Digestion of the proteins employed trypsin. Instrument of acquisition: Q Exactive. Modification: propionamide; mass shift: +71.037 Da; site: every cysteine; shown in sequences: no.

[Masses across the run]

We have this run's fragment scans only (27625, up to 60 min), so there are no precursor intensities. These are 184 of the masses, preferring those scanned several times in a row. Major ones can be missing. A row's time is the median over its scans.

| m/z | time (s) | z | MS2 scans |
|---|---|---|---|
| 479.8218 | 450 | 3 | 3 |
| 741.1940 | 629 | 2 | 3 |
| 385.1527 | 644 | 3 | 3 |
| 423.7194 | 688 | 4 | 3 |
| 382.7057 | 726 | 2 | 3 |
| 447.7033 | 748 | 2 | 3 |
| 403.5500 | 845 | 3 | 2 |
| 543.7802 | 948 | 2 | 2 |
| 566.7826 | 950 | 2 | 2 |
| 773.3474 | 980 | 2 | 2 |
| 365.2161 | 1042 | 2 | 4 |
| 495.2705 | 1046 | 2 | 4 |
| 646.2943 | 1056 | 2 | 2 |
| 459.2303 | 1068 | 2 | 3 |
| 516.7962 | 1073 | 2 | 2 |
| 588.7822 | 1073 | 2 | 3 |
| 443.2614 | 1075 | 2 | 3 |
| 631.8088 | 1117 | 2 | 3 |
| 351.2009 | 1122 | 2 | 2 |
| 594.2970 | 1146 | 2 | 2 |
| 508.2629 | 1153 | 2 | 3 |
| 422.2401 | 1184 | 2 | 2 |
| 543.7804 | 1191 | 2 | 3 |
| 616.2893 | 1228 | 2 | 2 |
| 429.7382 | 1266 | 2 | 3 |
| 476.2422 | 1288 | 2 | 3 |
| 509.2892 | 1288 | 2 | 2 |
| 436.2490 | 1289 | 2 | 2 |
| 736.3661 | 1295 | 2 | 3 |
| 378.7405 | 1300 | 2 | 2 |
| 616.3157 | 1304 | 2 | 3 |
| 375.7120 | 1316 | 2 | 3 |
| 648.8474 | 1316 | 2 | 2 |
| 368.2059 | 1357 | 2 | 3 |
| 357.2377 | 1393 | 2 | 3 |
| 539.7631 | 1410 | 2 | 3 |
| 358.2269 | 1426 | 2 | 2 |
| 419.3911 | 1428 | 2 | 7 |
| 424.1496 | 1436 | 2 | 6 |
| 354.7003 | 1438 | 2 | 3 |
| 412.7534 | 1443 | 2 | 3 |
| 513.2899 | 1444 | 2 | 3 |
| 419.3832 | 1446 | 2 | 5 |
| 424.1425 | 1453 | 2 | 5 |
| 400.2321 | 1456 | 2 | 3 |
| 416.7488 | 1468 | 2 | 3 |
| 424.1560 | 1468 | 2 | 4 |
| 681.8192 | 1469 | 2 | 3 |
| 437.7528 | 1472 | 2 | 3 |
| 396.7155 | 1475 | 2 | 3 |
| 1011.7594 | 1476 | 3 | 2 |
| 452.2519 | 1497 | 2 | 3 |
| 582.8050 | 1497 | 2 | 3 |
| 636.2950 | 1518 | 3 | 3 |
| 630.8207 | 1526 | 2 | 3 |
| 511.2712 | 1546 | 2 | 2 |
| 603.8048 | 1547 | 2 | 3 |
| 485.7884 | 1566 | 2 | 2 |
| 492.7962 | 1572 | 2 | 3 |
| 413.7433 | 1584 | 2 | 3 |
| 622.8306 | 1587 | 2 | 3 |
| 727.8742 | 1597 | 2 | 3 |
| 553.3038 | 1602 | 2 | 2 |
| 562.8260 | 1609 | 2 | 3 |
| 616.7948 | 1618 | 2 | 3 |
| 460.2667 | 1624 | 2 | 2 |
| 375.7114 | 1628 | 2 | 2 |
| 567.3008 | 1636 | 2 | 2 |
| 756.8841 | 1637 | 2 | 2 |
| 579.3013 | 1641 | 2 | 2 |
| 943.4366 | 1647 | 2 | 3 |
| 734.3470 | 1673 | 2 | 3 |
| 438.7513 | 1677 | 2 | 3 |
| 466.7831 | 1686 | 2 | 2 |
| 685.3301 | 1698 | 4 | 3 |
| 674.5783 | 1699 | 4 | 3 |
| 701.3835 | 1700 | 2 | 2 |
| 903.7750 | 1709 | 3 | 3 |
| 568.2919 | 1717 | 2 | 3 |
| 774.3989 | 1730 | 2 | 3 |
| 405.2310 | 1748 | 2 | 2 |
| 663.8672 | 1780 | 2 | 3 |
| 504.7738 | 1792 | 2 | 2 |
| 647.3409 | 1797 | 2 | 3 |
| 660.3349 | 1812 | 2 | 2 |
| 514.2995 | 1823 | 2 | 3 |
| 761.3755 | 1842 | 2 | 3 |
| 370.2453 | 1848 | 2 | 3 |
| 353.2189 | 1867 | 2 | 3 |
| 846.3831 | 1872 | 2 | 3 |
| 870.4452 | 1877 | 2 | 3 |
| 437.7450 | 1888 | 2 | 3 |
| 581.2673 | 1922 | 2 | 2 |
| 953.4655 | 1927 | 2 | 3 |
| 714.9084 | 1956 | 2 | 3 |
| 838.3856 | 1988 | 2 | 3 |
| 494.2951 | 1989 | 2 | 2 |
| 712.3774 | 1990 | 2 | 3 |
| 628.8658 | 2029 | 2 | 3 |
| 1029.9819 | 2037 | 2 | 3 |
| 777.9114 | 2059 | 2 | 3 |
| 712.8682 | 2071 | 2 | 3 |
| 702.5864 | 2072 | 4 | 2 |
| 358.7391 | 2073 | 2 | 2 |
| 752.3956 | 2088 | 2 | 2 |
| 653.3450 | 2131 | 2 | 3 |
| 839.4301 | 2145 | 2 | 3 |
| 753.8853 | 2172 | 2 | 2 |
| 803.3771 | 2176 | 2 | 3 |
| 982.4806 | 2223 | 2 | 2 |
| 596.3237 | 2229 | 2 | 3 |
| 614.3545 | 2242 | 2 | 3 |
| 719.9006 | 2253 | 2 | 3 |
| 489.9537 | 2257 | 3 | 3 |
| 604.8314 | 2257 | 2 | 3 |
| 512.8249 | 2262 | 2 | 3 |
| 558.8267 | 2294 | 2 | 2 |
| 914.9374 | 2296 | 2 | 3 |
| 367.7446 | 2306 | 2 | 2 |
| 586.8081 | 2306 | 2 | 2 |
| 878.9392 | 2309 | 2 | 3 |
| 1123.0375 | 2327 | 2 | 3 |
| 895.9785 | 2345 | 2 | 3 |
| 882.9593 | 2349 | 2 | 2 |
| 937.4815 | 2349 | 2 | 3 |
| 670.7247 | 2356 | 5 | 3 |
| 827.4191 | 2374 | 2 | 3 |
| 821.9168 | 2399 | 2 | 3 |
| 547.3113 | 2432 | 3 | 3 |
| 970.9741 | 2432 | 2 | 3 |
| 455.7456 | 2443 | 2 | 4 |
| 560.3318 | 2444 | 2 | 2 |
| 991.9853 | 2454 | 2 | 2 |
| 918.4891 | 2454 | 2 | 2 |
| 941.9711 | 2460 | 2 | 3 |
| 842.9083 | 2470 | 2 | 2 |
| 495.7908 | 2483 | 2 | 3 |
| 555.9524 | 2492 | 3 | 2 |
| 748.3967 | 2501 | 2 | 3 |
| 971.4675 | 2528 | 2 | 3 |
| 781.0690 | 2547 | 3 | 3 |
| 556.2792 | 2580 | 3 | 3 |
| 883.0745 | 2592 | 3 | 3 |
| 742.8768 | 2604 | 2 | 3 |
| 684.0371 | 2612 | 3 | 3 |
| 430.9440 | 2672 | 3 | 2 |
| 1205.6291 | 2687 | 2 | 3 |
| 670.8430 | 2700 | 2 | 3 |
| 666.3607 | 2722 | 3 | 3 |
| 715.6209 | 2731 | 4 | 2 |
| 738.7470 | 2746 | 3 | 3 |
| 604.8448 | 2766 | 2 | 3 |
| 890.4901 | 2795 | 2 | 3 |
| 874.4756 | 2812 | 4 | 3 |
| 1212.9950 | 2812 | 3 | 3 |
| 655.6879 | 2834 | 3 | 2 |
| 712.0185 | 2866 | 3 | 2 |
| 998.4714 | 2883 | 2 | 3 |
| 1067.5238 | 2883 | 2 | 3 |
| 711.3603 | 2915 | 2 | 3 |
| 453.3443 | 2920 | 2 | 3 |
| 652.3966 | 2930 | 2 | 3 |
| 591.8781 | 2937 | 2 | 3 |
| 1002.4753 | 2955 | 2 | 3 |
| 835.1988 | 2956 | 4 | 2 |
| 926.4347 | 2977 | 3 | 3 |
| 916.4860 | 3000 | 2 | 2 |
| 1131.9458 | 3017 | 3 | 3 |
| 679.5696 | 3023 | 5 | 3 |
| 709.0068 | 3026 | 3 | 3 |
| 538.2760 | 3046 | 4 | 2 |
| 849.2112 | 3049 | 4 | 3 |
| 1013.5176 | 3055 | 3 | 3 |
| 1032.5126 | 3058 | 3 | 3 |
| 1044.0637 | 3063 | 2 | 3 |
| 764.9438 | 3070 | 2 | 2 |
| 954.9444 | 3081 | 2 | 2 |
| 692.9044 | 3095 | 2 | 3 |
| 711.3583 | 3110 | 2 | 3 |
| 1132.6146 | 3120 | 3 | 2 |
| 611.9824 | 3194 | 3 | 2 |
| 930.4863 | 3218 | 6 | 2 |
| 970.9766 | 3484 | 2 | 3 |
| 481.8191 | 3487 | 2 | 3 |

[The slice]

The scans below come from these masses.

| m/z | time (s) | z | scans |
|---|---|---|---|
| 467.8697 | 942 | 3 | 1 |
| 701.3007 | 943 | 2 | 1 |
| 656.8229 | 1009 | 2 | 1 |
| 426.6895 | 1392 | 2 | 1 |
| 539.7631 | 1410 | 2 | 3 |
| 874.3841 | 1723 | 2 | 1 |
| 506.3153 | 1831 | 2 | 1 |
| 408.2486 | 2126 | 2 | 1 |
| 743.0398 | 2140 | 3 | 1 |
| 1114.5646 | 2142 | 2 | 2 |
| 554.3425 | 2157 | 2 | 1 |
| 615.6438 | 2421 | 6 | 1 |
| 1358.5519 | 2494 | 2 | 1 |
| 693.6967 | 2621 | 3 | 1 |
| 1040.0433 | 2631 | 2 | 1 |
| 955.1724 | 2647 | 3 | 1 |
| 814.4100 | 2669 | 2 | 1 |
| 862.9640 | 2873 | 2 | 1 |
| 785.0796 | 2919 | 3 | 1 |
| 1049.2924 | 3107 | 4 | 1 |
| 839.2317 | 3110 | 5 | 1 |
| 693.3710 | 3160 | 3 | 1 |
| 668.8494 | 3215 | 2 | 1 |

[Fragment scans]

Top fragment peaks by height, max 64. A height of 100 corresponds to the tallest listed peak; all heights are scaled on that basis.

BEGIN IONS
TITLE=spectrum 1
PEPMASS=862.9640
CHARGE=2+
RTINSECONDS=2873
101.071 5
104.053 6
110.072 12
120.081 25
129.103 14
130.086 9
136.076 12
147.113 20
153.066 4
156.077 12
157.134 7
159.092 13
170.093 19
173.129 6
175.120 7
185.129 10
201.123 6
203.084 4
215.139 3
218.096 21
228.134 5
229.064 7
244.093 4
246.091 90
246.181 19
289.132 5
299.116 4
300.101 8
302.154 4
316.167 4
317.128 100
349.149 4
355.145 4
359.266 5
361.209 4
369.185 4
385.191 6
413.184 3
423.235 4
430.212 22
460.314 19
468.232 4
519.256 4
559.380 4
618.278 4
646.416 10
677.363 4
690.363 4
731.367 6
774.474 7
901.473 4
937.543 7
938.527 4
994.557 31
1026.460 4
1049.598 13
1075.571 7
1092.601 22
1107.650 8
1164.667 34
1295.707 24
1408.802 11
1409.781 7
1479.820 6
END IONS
Suggested sequence: NMALMGLGYQSVTLVK 90%
Ions assigned:
b3 317.128
b2 246.091
y11 1164.667
y9 994.557
y12 1295.707
b4 430.212
a2 218.096
y1 147.113
y2 246.181
y4 460.314
y1-18 129.103
imm(Y) 136.076
y13 1408.802
y6 646.416
int AL 185.129
y1-17 130.086
y10 1107.650
b3-17 300.101
y7 774.474
b2-17 229.064
y8 937.543
int AL-28 157.134
int VT 201.123
y14 1479.820
imm(M) 104.053
int VT-28 173.129
b7 731.367
int GLG 228.134
imm(Q) 101.071
a3 289.132
y3 359.266
int GYQ 349.149
int MAL 316.167
b6 618.278
b3-18 299.116
int MA 203.084
y5 559.380
int LMG 302.154
b4-17 413.184
int TL 215.139

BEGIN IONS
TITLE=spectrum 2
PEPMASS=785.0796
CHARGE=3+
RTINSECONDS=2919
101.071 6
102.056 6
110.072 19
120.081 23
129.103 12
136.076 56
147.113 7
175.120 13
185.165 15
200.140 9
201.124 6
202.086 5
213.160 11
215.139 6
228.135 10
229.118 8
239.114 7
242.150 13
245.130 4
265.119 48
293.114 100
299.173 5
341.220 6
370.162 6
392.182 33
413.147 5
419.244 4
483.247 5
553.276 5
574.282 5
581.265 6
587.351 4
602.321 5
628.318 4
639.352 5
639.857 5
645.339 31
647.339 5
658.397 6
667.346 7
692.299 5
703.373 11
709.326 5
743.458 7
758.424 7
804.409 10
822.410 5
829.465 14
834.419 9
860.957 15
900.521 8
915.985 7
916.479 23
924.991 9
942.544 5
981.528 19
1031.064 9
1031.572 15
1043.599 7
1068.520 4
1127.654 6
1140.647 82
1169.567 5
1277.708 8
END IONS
Suggested sequence: YEVIQLNDTHPTIAIPEMLR 99%
Ions assigned:
b2 293.114
y10 1140.647
imm(Y) 136.076
a2 265.119
b3 392.182
y5 645.339
y16-17(2+) 916.479
y17(2+) 981.528
imm(H) 110.072
int VI-28 185.165
y18(2+) iso1 1031.572
y15(2+) 860.957
y7 829.465
y1 175.120
int IQ 242.150
int VI 213.160
int LN 228.135
y14(2+) 804.409
y16(2+) 924.991
y18(2+) 1031.064
int LN-28 200.140
y11 1277.708
int EV 229.118
y16-18(2+) 915.985
int TH 239.114
y6 758.424
y9 1043.599
imm(E) 102.056
int VIQ 341.220
imm(Q) 101.071
int EV-28 201.124
int TI 215.139
y11(2+) iso1 639.857
y8 942.544
y11(2+) 639.352
y5-17 628.318
int ML 245.130
y3 419.244

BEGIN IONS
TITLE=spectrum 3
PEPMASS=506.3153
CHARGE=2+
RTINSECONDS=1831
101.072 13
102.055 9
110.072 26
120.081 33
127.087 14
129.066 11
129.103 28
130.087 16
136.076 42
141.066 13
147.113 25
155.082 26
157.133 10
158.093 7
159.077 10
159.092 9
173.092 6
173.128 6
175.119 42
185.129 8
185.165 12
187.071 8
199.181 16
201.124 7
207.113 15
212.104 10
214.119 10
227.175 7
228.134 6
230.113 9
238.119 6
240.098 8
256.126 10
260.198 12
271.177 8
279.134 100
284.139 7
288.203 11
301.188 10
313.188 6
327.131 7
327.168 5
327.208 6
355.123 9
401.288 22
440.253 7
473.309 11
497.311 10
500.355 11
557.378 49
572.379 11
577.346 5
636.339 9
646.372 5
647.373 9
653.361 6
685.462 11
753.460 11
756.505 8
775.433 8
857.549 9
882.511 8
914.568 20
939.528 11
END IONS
Suggested sequence: PGTALVNVIK 99%
Ions assigned:
y1-18 129.103
b2 155.082
y1 147.113
y9 914.568
y1-17 130.087
a2 127.087
y2 260.198
y4 473.309
y6 685.462
y5 572.379
b3 256.126
int GTA-18 212.104
precursor-18(2+) 497.311
y8 857.549
b7-17 636.339
int GTA 230.113
y7 756.505
b5 440.253
int VNV 313.188
b7 653.361
b3-18 238.119
a3 228.134
b4 327.168

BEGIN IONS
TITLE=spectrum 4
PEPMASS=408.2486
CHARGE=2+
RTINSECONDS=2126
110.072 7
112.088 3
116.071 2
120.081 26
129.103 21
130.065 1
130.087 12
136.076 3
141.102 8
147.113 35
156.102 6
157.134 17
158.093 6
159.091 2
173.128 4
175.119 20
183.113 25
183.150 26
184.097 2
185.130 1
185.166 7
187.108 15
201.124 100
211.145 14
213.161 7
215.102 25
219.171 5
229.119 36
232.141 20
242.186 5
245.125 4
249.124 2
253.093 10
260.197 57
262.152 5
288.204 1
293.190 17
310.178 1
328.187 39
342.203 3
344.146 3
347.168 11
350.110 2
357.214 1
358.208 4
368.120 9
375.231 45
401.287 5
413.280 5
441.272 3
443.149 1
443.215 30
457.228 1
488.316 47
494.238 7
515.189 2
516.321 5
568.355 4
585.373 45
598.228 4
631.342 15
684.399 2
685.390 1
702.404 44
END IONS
Suggested sequence: LDVLDIK 98%
Ions assigned:
a2 201.124
y2 260.197
y6 702.404
b3 328.187
b2 229.119
y1 147.113
int DVLD 443.215
int DV 215.102
y1-18 129.103
int DV-28 187.108
y1-17 130.087
int VL 213.161
int VL-28 185.166
y2-18 242.186
a4 413.280
int LDI 342.203
b4 441.272
y6-18 684.399
y3-18 357.214
b3-18 310.178

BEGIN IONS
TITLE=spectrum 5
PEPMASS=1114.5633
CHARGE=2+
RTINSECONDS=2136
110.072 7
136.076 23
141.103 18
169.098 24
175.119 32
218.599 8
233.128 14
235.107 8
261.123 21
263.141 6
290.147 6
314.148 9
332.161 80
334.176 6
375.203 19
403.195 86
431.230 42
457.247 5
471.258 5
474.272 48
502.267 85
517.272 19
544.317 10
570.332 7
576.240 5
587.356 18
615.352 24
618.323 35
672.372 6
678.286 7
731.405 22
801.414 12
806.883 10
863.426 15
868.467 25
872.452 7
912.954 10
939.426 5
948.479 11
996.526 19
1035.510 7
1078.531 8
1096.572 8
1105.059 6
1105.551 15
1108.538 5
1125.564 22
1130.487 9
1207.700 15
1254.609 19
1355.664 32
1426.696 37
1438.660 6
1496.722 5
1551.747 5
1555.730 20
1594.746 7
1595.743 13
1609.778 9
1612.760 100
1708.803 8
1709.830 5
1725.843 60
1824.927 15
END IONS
Suggested sequence: APYAVIGEATEEQHLTLNDR selected as M+1 99%
Ions assigned:
y14 1612.760
b4 403.195
b5 502.267
b3 332.161
y15 1725.843
a5 474.272
int PYAV 431.230
y12 1426.696
y5 618.323
y11 1355.664
y1 175.119
y7 868.467
b2 169.098
b6 615.352
imm(Y) 136.076
y6 731.405
y9 1125.564
int PY 261.123
y13 1555.730
y8 996.526
y4 517.272
y10 1254.609
a4 375.203
a2 141.103
a6 587.356
precursor-17(2+) 1105.551
y15(2+) 863.426
y16 1824.927
int PY-28 233.128
y14-17 1595.743
b8 801.414
y17(2+) 948.479
int PYAVI 544.317
y14(2+) 806.883
y16(2+) 912.954
b15 1609.778
b3-18 314.148
y19(2+) 1078.531
y15-17 1708.803
int YA 235.107
b9 872.452
y14-18 1594.746
imm(H) 110.072
b7 672.372
precursor-18(2+) 1105.059
int YAV 334.176
y2 290.147
b14 1496.722
y9-17 1108.538

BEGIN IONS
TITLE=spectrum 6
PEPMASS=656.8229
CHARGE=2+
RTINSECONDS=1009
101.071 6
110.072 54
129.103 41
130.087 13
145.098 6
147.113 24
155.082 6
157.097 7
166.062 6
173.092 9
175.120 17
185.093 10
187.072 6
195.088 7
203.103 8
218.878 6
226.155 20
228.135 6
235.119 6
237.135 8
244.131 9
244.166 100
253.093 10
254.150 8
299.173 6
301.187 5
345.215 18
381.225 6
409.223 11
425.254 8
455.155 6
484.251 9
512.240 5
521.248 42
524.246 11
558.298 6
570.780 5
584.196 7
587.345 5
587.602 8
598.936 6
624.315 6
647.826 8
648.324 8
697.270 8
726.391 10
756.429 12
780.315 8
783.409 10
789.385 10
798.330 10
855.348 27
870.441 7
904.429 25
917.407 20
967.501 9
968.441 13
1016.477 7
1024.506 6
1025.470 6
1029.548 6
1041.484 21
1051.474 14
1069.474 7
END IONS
Suggested sequence: ATVHDSDEITPK 99%
Ions assigned:
y2 244.166
imm(H) 110.072
y9(2+) 521.248
y1-18 129.103
b8 855.348
y8 904.429
y1 147.113
y9 1041.484
y2-18 226.155
y3 345.215
b10-18 1051.474
y1-17 130.087
b9 968.441
b5 524.246
b4 409.223
int HD 253.093
b2 173.092
b3-18 254.150
precursor-18(2+) iso1 648.324
int VH 237.135
precursor-18(2+) 647.826
b10 1069.474
a4 381.225
b2-18 155.082
int HDSD 455.155
a2 145.098
y9-18(2+) 512.240
y10(2+) 570.780
y5 587.345

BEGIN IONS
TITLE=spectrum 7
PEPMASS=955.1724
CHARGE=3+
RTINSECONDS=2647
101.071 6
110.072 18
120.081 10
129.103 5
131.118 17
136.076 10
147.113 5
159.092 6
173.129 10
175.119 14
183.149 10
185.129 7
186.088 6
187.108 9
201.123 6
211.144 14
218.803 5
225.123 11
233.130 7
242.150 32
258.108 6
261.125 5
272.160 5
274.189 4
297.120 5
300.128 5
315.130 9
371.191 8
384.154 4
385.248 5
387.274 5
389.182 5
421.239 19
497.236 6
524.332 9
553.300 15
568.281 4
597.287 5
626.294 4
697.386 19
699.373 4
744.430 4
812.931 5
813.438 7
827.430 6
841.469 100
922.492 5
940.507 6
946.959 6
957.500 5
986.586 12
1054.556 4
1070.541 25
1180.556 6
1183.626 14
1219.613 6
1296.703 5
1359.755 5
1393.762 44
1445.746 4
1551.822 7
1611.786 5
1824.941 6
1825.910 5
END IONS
Suggested sequence: LQEGQSIALVSDAGTPLINDPGYHLVR 99%
Ions assigned:
y7 841.469
y12 1393.762
b2 242.150
y9 1070.541
y12(2+) 697.386
y7(2+) 421.239
imm(H) 110.072
int PLIND 553.300
y10 1183.626
y1 175.119
int PL 211.144
b2-17 225.123
int PL-28 183.149
imm(Y) 136.076
int SI-28 173.129
y4 524.332
int VS 187.108
int QEG 315.130
b3 371.191
int IA 185.129
y14 1551.822
y17 1824.941
int QE 258.108
int GQ 186.088
imm(Q) 101.071
b9 940.507
int SI 201.123
b8 827.430
int QEG-18 297.120
int SIA 272.160
int SIAL 385.248
y11 1296.703
y3 387.274
b9-18 922.492
y6 744.430
int NDPG 384.154
y2 274.189
y20(2+) 1054.556

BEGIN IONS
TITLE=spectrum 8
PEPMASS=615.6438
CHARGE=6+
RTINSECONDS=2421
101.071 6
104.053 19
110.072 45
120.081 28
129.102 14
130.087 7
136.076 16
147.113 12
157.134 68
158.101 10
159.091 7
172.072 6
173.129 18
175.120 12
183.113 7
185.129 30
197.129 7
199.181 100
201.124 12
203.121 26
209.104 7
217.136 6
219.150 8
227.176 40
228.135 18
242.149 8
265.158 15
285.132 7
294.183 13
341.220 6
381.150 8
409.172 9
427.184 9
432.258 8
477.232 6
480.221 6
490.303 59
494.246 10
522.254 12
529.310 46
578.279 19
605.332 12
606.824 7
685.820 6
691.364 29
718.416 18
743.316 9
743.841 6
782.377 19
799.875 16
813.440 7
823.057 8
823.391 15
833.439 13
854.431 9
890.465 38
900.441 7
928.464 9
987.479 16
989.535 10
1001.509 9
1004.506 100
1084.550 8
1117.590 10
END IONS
Suggested sequence: not identified

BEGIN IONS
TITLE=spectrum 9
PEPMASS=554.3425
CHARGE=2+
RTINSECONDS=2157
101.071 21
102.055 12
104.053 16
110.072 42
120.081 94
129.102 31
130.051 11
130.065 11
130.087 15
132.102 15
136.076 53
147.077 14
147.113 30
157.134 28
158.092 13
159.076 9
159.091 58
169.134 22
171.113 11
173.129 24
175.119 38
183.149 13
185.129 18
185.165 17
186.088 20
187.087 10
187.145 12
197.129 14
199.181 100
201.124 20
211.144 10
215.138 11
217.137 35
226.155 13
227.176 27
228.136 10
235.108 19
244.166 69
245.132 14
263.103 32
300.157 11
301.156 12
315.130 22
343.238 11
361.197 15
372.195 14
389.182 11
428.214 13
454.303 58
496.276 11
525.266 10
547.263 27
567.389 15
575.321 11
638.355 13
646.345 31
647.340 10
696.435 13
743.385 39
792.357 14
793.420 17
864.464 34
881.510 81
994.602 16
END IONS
Suggested sequence: ILGQELPLPK 99%
Ions assigned:
a2 199.181
y8 881.510
y2 244.166
y4 454.303
y1-18 129.102
y1 147.113
b2 227.176
int GQE 315.130
imm(Q) 101.071
y9 994.602
y1-17 130.087
y5 567.389
int LGQE 428.214
y6 696.435
y2-18 226.155
imm(E) 102.055

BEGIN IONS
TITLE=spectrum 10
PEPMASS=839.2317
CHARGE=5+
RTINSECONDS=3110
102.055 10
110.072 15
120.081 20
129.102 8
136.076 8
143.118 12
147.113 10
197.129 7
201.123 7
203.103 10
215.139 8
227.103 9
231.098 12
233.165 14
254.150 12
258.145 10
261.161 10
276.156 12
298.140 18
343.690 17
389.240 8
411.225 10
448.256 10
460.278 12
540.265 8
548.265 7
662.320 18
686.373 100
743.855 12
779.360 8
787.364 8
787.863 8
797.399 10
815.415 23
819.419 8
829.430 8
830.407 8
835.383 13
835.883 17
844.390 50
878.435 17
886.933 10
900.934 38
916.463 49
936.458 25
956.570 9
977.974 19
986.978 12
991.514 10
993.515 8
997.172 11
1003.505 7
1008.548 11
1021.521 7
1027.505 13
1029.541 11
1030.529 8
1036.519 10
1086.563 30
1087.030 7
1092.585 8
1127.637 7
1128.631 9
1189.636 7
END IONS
Suggested sequence: LFNNKPDEHLDYSNIATVVFSHPPIGTVGLTEPEAIEK 99%
Ions assigned:
y6 686.373
b14(2+) 844.390
y8 916.463
b15(2+) 900.934
y10 1086.563
b16(2+) 936.458
y7 815.415
imm(F) 120.081
b17-18(2+) 977.974
int PEA 298.140
b11(2+) 662.320
b14-17(2+) 835.883
y6(2+) 343.690
imm(H) 110.072
a2 233.165
b14-18(2+) 835.383
b18-18(2+) 1027.505
y4 460.278
b12(2+) 743.855
b17(2+) 986.978
y2 276.156
int TE 231.098
y9 1029.541
y2-18 258.145
imm(E) 102.055
int TE-28 203.103
int PEAI 411.225
b18(2+) 1036.519
b2 261.161
y7-18 797.399
y1 147.113
int EP 227.103
int PEAIE 540.265
y1-18 129.102
b7 829.430
int LT 215.139
b13(2+) iso1 787.863
imm(Y) 136.076
y3 389.240
b13(2+) 787.364
b9(2+) 548.265
int TV 201.123
int LT-18 197.129

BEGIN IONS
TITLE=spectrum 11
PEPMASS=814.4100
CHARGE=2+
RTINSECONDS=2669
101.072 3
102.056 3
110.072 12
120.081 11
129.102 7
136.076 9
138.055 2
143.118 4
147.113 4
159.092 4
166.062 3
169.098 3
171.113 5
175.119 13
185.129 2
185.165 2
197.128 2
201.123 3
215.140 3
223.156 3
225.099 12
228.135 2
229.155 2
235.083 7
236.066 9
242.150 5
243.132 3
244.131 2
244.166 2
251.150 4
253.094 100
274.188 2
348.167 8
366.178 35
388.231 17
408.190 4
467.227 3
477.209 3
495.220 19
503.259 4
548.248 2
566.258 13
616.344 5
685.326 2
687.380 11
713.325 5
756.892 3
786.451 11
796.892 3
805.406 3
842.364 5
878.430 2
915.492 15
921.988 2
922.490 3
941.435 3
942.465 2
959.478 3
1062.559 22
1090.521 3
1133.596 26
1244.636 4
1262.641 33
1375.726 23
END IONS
Suggested sequence: DHLEAFEVALDNVR 90%
Ions assigned:
b2 253.094
b3 366.178
y11 1262.641
y10 1133.596
y12 1375.726
y9 1062.559
b4 495.220
y3 388.231
y8 915.492
b5 566.258
y1 175.119
a2 225.099
imm(H) 110.072
y7 786.451
y6 687.380
imm(F) 120.081
b3-18 348.167
b2-18 235.083
b7 842.364
int VA 171.113
y5 616.344
b6 713.325
y11-18 1244.636
int VA-28 143.118
y4 503.259
int HL 251.150
b4-18 477.209
a4 467.227
imm(E) 102.056
precursor-18(2+) 805.406
int LE-28 215.140
int HL-28 223.156
y13(2+) 756.892
int LE 243.132
b8 941.435
b5-18 548.248
y2 274.188
int AL 185.129

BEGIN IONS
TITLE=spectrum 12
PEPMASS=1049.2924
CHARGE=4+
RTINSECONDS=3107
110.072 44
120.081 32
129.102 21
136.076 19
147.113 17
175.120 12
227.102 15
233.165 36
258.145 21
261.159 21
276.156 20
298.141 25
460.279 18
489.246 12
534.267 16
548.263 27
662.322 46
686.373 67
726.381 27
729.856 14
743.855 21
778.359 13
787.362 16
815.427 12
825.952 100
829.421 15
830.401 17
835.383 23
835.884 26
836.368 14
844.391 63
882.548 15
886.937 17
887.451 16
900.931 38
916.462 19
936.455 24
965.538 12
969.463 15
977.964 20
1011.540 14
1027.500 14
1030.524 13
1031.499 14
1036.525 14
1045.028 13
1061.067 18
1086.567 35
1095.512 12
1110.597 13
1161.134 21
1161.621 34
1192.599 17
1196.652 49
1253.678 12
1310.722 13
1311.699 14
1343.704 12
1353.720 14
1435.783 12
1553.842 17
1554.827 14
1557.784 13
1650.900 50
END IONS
Suggested sequence: LFNNKPDEHLDYSNIATVVFSHPPIGTVGLTEPEAIEK selected as M+2 99%
Ions assigned:
y16(2+) 825.952
y6 686.373
b14(2+) 844.391
y16 1650.900
y23(2+) 1196.652
b11(2+) 662.322
imm(H) 110.072
b15(2+) 900.931
a2 233.165
y10 1086.567
imm(F) 120.081
b9(2+) 548.263
b14-17(2+) 835.884
int PEA 298.141
b16(2+) 936.455
b14-18(2+) 835.383
y22(2+) 1161.134
b12(2+) 743.855
y1-18 129.102
y2-18 258.145
b2 261.159
b17-18(2+) 977.964
y2 276.156
imm(Y) 136.076
y8 916.462
y20(2+) 1061.067
y4 460.279
y1 147.113
y15 1553.842
y33(3+) 1192.599
b13(2+) 787.362
int EP 227.102
b7 829.421
b18-18(2+) 1027.500
y26(2+) 1353.720
y19(2+) 1011.540
b18(2+) 1036.525
y21(2+) 1110.597
b13-18(2+) 778.359
y7 815.427
y13 1343.704
b9 1095.512
b4 489.246

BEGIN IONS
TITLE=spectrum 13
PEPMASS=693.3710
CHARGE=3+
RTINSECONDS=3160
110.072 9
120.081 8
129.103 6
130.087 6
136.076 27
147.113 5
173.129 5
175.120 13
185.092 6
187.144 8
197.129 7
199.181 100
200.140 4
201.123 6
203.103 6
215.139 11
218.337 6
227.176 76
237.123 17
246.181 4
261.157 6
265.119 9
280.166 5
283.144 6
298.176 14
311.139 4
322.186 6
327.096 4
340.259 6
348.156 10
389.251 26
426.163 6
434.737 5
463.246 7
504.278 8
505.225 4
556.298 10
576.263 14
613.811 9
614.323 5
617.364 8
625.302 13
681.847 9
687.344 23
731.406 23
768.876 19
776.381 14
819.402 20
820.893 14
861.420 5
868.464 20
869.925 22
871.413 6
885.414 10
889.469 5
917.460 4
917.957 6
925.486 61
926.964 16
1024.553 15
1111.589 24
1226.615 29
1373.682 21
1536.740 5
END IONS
Suggested sequence: LLLTTYFDSVGHNLDTLR 50% / LLLTTYFDSVGHNLDTIR 50%
Leucine and isoleucine cannot be told apart here.
Ions assigned (best match):
a2 199.181
b2 227.176
y8 925.486
y11 1226.615
imm(Y) 136.076
y3 389.251
y10 1111.589
y6 731.406
y12(2+) 687.344
y15(2+) 869.925
y12 1373.682
y7 868.464
y14(2+) 819.402
y13(2+) 768.876
int TY-28 237.123
y9 1024.553
y1 175.120
int LT 215.139
y10(2+) 556.298
imm(H) 110.072
int TY 265.119
y11(2+) 613.811
int LT-28 187.144
y4 504.278
y5 617.364
imm(F) 120.081
int LT-18 197.129
y8(2+) 463.246
int TT 203.103
int YFD 426.163
b3 340.259
int YF-28 283.144
y16-17(2+) 917.957
int TT-18 185.092
y13 1536.740
y7(2+) 434.737
y15-17(2+) 861.420
int YF 311.139
y16-18(2+) 917.460

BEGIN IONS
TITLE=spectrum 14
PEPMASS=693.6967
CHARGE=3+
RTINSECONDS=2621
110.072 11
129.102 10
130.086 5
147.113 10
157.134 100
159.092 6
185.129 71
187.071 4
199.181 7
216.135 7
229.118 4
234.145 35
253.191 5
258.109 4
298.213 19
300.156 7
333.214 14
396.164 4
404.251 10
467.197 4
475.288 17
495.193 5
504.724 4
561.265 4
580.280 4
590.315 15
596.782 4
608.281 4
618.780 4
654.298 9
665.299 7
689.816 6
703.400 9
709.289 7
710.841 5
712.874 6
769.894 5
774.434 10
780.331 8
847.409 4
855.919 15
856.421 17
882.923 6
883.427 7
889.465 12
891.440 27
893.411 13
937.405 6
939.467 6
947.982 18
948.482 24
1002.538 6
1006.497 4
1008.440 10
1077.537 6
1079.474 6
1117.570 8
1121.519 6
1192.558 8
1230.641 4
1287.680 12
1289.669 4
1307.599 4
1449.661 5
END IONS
Suggested sequence: ALLAGDNHGLDIDALDAAVSK 99%
Ions assigned:
a2 157.134
b2 185.129
y2 234.145
y18(2+) 891.440
y19(2+) iso1 948.482
b3 298.213
y19(2+) 947.982
y17(2+) iso1 856.421
y5 475.288
y6 590.315
y17(2+) 855.919
y3 333.214
y9 889.465
y13 1287.680
imm(H) 110.072
y4 404.251
y1-18 129.102
y8 774.434
y1 147.113
y7 703.400
y11 1117.570
y18-17(2+) iso1 883.427
y2-18 216.135
int IDA 300.156
y19-17(2+) 939.467
y14(2+) 712.874
b11 1077.537
y18-17(2+) 882.923
y15(2+) 769.894
y1-17 130.086
int DAA 258.109
int DA 187.071
y17-17(2+) 847.409
int LD 229.118

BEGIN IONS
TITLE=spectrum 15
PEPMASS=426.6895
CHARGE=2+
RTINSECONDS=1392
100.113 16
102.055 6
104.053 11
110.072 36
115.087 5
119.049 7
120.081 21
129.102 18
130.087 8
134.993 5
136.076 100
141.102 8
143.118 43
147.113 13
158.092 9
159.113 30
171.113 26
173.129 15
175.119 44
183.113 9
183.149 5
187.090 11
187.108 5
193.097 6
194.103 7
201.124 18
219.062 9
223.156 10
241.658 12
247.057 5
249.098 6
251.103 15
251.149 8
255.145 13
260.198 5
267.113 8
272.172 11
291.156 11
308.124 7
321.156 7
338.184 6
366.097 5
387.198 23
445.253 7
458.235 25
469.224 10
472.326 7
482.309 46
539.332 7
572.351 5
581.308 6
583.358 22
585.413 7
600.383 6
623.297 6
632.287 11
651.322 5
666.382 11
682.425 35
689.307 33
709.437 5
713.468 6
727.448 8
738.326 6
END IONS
Suggested sequence: no confident match

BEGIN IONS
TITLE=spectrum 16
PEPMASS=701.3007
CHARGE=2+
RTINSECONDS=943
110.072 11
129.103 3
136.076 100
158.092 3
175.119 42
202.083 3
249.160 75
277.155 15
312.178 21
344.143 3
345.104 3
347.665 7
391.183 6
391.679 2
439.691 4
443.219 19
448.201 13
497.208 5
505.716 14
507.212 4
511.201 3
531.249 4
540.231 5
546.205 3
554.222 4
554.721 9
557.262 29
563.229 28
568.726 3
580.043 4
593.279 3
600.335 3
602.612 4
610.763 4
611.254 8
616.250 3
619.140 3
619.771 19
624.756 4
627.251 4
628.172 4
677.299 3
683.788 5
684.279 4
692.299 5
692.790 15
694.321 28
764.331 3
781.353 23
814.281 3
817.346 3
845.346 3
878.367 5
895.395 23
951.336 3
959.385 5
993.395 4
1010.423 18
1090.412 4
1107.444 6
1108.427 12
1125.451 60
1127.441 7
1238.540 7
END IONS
Suggested sequence: YLDDNSHNMHR 99%
Ions assigned:
imm(Y) 136.076
a2 249.160
y9 1125.451
y1 175.119
y4 557.262
y9(2+) 563.229
y5 694.321
y7 895.395
y6 781.353
y2 312.178
y10(2+) 619.771
y3 443.219
y8 1010.423
precursor-17(2+) 692.790
b2 277.155
y8(2+) 505.716
y7(2+) 448.201
y9-17 1108.427
imm(H) 110.072
y9-17(2+) 554.721
y10-17(2+) 611.254
y10 1238.540
y5(2+) 347.665
y6(2+) 391.183
y9-18 1107.444
y7-17 878.367
y4-17 540.231
precursor-18(2+) 692.299
b8 959.385
y7-17(2+) 439.691
b4 507.212
y10-18(2+) 610.763
y8-17 993.395
y9-18(2+) 554.222
b7 845.346
int DDN 345.104
y5-17 677.299
y6-17 764.331
a7 817.346
int NS 202.083
int LDD 344.143
y1-17 158.092

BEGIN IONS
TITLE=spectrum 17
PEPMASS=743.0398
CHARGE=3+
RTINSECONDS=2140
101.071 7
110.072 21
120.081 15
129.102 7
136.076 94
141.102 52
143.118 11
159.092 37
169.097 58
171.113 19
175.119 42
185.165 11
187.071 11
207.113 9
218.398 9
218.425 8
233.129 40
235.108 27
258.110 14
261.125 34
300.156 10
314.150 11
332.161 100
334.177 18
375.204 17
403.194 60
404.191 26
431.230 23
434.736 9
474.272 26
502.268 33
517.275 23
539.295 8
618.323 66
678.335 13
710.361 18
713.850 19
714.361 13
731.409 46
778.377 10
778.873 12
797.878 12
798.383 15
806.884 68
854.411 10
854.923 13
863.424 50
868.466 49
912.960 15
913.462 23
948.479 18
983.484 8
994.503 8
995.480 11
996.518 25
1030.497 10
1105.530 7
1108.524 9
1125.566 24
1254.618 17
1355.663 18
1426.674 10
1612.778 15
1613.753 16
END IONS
Suggested sequence: APYAVIGEATEEQHLTLNDR 99%
Ions assigned:
b3 332.161
imm(Y) 136.076
y14(2+) 806.884
y5 618.323
b4 403.194
b2 169.097
a2 141.102
y15(2+) 863.424
y7 868.466
y6 731.409
y1 175.119
int PY-28 233.129
int PY 261.125
b5 502.268
int YA 235.108
a5 474.272
y3 404.191
y8 996.518
y9 1125.566
y4 517.275
int PYAV 431.230
y16(2+) iso1 913.462
imm(H) 110.072
int AV 171.113
y12(2+) 713.850
y11 1355.663
y17(2+) 948.479
int YAV 334.177
a4 375.204
y10 1254.618
y16(2+) 912.960
y14 1612.778
y14-18(2+) iso1 798.383
int EQ 258.110
y11(2+) 678.335
y15-17(2+) 854.923
y13(2+) iso1 778.873
y14-18(2+) 797.878
int GE 187.071
int AV-28 143.118
b3-18 314.150
int IGE 300.156
y15-18(2+) 854.411
y13(2+) 778.377
int YA-28 207.113
y7(2+) 434.736
imm(Q) 101.071

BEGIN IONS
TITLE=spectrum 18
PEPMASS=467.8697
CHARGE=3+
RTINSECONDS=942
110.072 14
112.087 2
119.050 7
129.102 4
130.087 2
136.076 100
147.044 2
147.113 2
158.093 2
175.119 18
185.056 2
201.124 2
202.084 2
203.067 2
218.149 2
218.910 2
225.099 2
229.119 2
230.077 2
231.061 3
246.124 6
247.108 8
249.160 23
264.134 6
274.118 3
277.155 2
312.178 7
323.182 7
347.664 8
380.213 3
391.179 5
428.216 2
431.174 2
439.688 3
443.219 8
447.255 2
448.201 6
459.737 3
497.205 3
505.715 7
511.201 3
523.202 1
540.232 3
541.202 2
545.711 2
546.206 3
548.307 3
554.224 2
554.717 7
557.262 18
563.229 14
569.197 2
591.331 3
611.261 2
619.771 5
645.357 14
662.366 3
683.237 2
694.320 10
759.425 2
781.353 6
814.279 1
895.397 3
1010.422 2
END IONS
Same neutral mass as scan 16, at another charge and at about the same time. Shared peaks include that scan's y6, y6(2+), y7, y7(2+), y8, y8(2+), y9(2+) and y10(2+).
Suggested sequence: YLDDNSHNMHR 99%
Ions assigned:
imm(Y) 136.076
a2 249.160
y4 557.262
y1 175.119
y9(2+) 563.229
imm(H) 110.072
y5 694.320
y3 443.219
y5(2+) 347.664
y2 312.178
y8(2+) 505.715
y9-17(2+) 554.717
y6 781.353
y7(2+) 448.201
y10(2+) 619.771
y6(2+) 391.179
int DD 231.061
y7-17(2+) 439.688
y7 895.397
y4-17 540.232
y8-17(2+) 497.205
y9-18(2+) 554.224
y10-17(2+) 611.261
imm(R-17) 112.087
int NS 202.084
b9(2+) 545.711
int LD-28 201.124
b2 277.155
int LD 229.119
int SH 225.099
y8 1010.422
y1-17 158.093
int DN 230.077
int DD-28 203.067

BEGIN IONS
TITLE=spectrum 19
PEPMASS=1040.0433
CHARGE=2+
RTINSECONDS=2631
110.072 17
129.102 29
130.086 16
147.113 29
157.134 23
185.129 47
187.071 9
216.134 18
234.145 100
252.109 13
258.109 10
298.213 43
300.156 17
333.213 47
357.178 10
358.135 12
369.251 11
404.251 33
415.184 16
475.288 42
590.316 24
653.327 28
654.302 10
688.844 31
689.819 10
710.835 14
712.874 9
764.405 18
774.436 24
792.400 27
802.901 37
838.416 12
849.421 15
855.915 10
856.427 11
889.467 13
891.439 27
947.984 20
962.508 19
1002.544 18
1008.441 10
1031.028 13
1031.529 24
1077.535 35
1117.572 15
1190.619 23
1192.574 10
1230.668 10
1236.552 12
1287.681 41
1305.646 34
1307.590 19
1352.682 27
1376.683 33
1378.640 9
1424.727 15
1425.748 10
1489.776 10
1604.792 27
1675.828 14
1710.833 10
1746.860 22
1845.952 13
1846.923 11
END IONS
The same neutral mass as scan 14, at another charge and at about the same time. Shared peaks include scan 14's y8, y9, y11, y13, y14(2+), y17(2+), y18(2+) and y19(2+).
Suggested sequence: ALLAGDNHGLDIDALDAAVSK 99%
Ions assigned:
y2 234.145
b2 185.129
y3 333.213
b3 298.213
y5 475.288
y13 1287.681
b16(2+) 802.901
b11 1077.535
b13 1305.646
y4 404.251
b14 1376.683
b14(2+) 688.844
y1-18 129.102
y1 147.113
b13(2+) 653.327
y18(2+) 891.439
b16 1604.792
b8 792.400
y6 590.316
y8 774.436
precursor-17(2+) 1031.529
a2 157.134
b12 1190.619
b18 1746.860
y19(2+) 947.984
b10 962.508
y2-18 216.134
a8 764.405
y10 1002.544
int IDA 300.156
imm(H) 110.072
y1-17 130.086
int DIDA 415.184
b9 849.421
y11 1117.572
b17 1675.828
precursor-18(2+) 1031.028
int NH 252.109
b19 1845.952
y9 889.467
int AGDN 358.135
b17(2+) 838.416
b4 369.251
int DAA 258.109
int LAGD 357.178
b15 1489.776
y12 1230.668
y17(2+) 855.915
y17 1710.833
y14(2+) 712.874
int DA 187.071

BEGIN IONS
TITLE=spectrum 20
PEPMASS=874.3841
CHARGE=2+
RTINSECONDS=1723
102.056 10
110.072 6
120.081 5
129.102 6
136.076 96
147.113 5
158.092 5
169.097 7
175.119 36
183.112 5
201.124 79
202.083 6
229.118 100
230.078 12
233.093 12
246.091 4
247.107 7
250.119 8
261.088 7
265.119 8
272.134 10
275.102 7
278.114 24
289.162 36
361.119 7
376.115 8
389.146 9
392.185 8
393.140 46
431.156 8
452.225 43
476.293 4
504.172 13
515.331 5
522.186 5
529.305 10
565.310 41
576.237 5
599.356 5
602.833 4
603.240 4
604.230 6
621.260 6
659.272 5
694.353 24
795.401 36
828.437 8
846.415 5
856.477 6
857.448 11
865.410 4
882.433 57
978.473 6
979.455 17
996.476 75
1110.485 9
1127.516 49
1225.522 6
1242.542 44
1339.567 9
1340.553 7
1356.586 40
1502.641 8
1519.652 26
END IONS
Suggested sequence: VEYNDMNSTELYNR 99%
Ions assigned:
b2 229.118
imm(Y) 136.076
a2 201.124
y8 996.476
y7 882.433
y9 1127.516
int YND 393.140
y10 1242.542
y3 452.225
y4 565.310
y11 1356.586
y1 175.119
y2 289.162
y6 795.401
y12 1519.652
y5 694.353
int YN 278.114
y8-17 979.455
int ND 230.078
y2-17 272.134
imm(E) 102.056
y11-17 1339.567
y9-17 1110.485
int YN-28 250.119
b3 392.185
int NDM 361.119
int NS 202.083
y10-17 1225.522
y8-18 978.473
b5-17 604.230
int EYND 522.186
y1-17 158.092
int MN 246.091
b5-18 603.240
y7-17 865.410

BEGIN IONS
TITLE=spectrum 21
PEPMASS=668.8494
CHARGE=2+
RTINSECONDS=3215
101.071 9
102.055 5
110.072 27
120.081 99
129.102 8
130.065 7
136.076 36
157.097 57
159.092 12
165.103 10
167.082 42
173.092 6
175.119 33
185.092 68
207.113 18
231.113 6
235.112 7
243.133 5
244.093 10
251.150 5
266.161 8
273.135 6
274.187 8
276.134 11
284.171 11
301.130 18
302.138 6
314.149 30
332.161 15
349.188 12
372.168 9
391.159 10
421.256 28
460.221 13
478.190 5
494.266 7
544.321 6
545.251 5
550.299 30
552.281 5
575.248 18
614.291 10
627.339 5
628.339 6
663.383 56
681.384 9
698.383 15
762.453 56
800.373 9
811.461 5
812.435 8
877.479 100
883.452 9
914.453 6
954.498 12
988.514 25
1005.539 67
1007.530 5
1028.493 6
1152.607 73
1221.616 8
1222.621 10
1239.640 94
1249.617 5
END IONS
Suggested sequence: PSFQDVLEFVR 99%
Ions assigned:
y7 877.479
imm(F) 120.081
y10 1239.640
y9 1152.607
b2 185.092
y8 1005.539
a2 157.097
y5 663.383
y6 762.453
b2-18 167.082
y1 175.119
y4 550.299
b3-18 314.149
y3 421.256
y8-17 988.514
b5 575.248
b3 332.161
b4 460.221
int FQ 276.134
int FQD 391.159
int QD 244.093
y10-17 1222.621
imm(Q) 101.071
y2 274.187
y8-18(2+) 494.266
int LE 243.133
imm(E) 102.055

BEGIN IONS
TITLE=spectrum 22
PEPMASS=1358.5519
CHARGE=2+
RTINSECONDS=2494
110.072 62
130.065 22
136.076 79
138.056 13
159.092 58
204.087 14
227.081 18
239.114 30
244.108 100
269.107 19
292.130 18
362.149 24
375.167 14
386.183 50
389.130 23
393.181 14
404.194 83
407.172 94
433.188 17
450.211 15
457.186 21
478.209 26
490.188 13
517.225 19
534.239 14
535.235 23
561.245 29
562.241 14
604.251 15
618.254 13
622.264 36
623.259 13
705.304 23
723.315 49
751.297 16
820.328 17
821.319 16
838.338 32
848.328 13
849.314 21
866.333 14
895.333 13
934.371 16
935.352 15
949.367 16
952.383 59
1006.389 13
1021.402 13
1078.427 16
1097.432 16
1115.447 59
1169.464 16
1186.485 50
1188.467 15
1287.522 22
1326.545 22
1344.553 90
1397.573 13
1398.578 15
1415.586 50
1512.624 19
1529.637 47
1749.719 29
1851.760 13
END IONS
Suggested sequence: WGYATGDDTGYNAGTAYNDTSMHTF 99%
Ions assigned:
b2 244.108
b3 407.172
y12 1344.553
y3 404.194
imm(Y) 136.076
imm(H) 110.072
y8 952.383
y9 1115.447
imm(W) 159.092
y3-18 386.183
y10 1186.485
y13 1415.586
y6 723.315
y14 1529.637
y5 622.264
y7 838.338
int HT 239.114
b5-18 561.245
y16 1749.719
b4 478.209
int TGDD 389.130
y4 535.235
y6-18 705.304
y11 1287.522
y12-18 1326.545
int TSMH 457.186
y4-18 517.225
int MH 269.107
int GYA 292.130
y7-18 820.328
y8-18 934.371
b9-18 949.367
y9-18 1097.432
b11-18 1169.464
y13-18 iso1 1398.578
a4 450.211
y8-17 935.352
y5-18 604.251
int GYAT 393.181
b8 866.333
b10-18 1006.389
y13-18 1397.573
b8-18 848.328

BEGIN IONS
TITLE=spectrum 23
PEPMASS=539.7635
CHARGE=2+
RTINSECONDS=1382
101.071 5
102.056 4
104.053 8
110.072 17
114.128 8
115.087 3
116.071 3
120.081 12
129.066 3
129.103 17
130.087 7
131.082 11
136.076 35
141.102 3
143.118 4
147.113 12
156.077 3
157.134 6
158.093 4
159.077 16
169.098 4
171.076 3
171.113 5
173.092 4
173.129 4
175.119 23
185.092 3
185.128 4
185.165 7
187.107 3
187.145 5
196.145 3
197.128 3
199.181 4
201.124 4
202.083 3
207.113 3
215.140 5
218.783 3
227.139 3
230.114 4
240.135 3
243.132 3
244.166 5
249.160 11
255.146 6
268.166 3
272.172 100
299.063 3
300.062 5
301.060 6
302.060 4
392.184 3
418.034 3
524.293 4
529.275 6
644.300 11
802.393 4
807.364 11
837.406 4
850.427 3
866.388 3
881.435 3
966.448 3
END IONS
Suggested sequence: SALYDAADPR 99%
Ions assigned:
y2 272.172
imm(Y) 136.076
y1 175.119
b2 159.077
a2 131.082
y6 644.300
y2-17 255.146
int AL-28 157.134
y5 529.275
a3 244.166
int AL 185.128
y1-17 158.093
int LYD 392.184

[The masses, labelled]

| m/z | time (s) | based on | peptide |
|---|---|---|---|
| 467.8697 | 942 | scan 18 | YLDDNSHNMHR |
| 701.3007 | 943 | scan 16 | YLDDNSHNMHR |
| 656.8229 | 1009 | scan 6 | ATVHDSDEITPK |
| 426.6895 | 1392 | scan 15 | no label |
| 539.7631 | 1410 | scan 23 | SALYDAADPR |
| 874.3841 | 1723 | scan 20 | VEYNDMNSTELYNR |
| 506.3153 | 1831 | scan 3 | PGTALVNVIK |
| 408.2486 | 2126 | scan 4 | LDVLDIK |
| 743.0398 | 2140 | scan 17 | APYAVIGEATEEQHLTLNDR |
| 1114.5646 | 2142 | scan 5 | APYAVIGEATEEQHLTLNDR selected as M+1 |
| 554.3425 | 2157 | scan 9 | ILGQELPLPK |
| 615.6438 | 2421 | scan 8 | no label |
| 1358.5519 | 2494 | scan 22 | WGYATGDDTGYNAGTAYNDTSMHTF |
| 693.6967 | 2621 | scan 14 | ALLAGDNHGLDIDALDAAVSK |
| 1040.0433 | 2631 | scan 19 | ALLAGDNHGLDIDALDAAVSK |
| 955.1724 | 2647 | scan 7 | LQEGQSIALVSDAGTPLINDPGYHLVR |
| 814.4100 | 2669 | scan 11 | DHLEAFEVALDNVR |
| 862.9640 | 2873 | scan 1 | NMALMGLGYQSVTLVK |
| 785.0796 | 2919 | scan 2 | YEVIQLNDTHPTIAIPEMLR |
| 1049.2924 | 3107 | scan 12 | LFNNKPDEHLDYSNIATVVFSHPPIGTVGLTEPEAIEK selected as M+2 |
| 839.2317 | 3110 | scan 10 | LFNNKPDEHLDYSNIATVVFSHPPIGTVGLTEPEAIEK |
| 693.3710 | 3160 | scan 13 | LLLTTYFDSVGHNLDTLR (I or L uncertain) |
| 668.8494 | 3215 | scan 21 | PSFQDVLEFVR |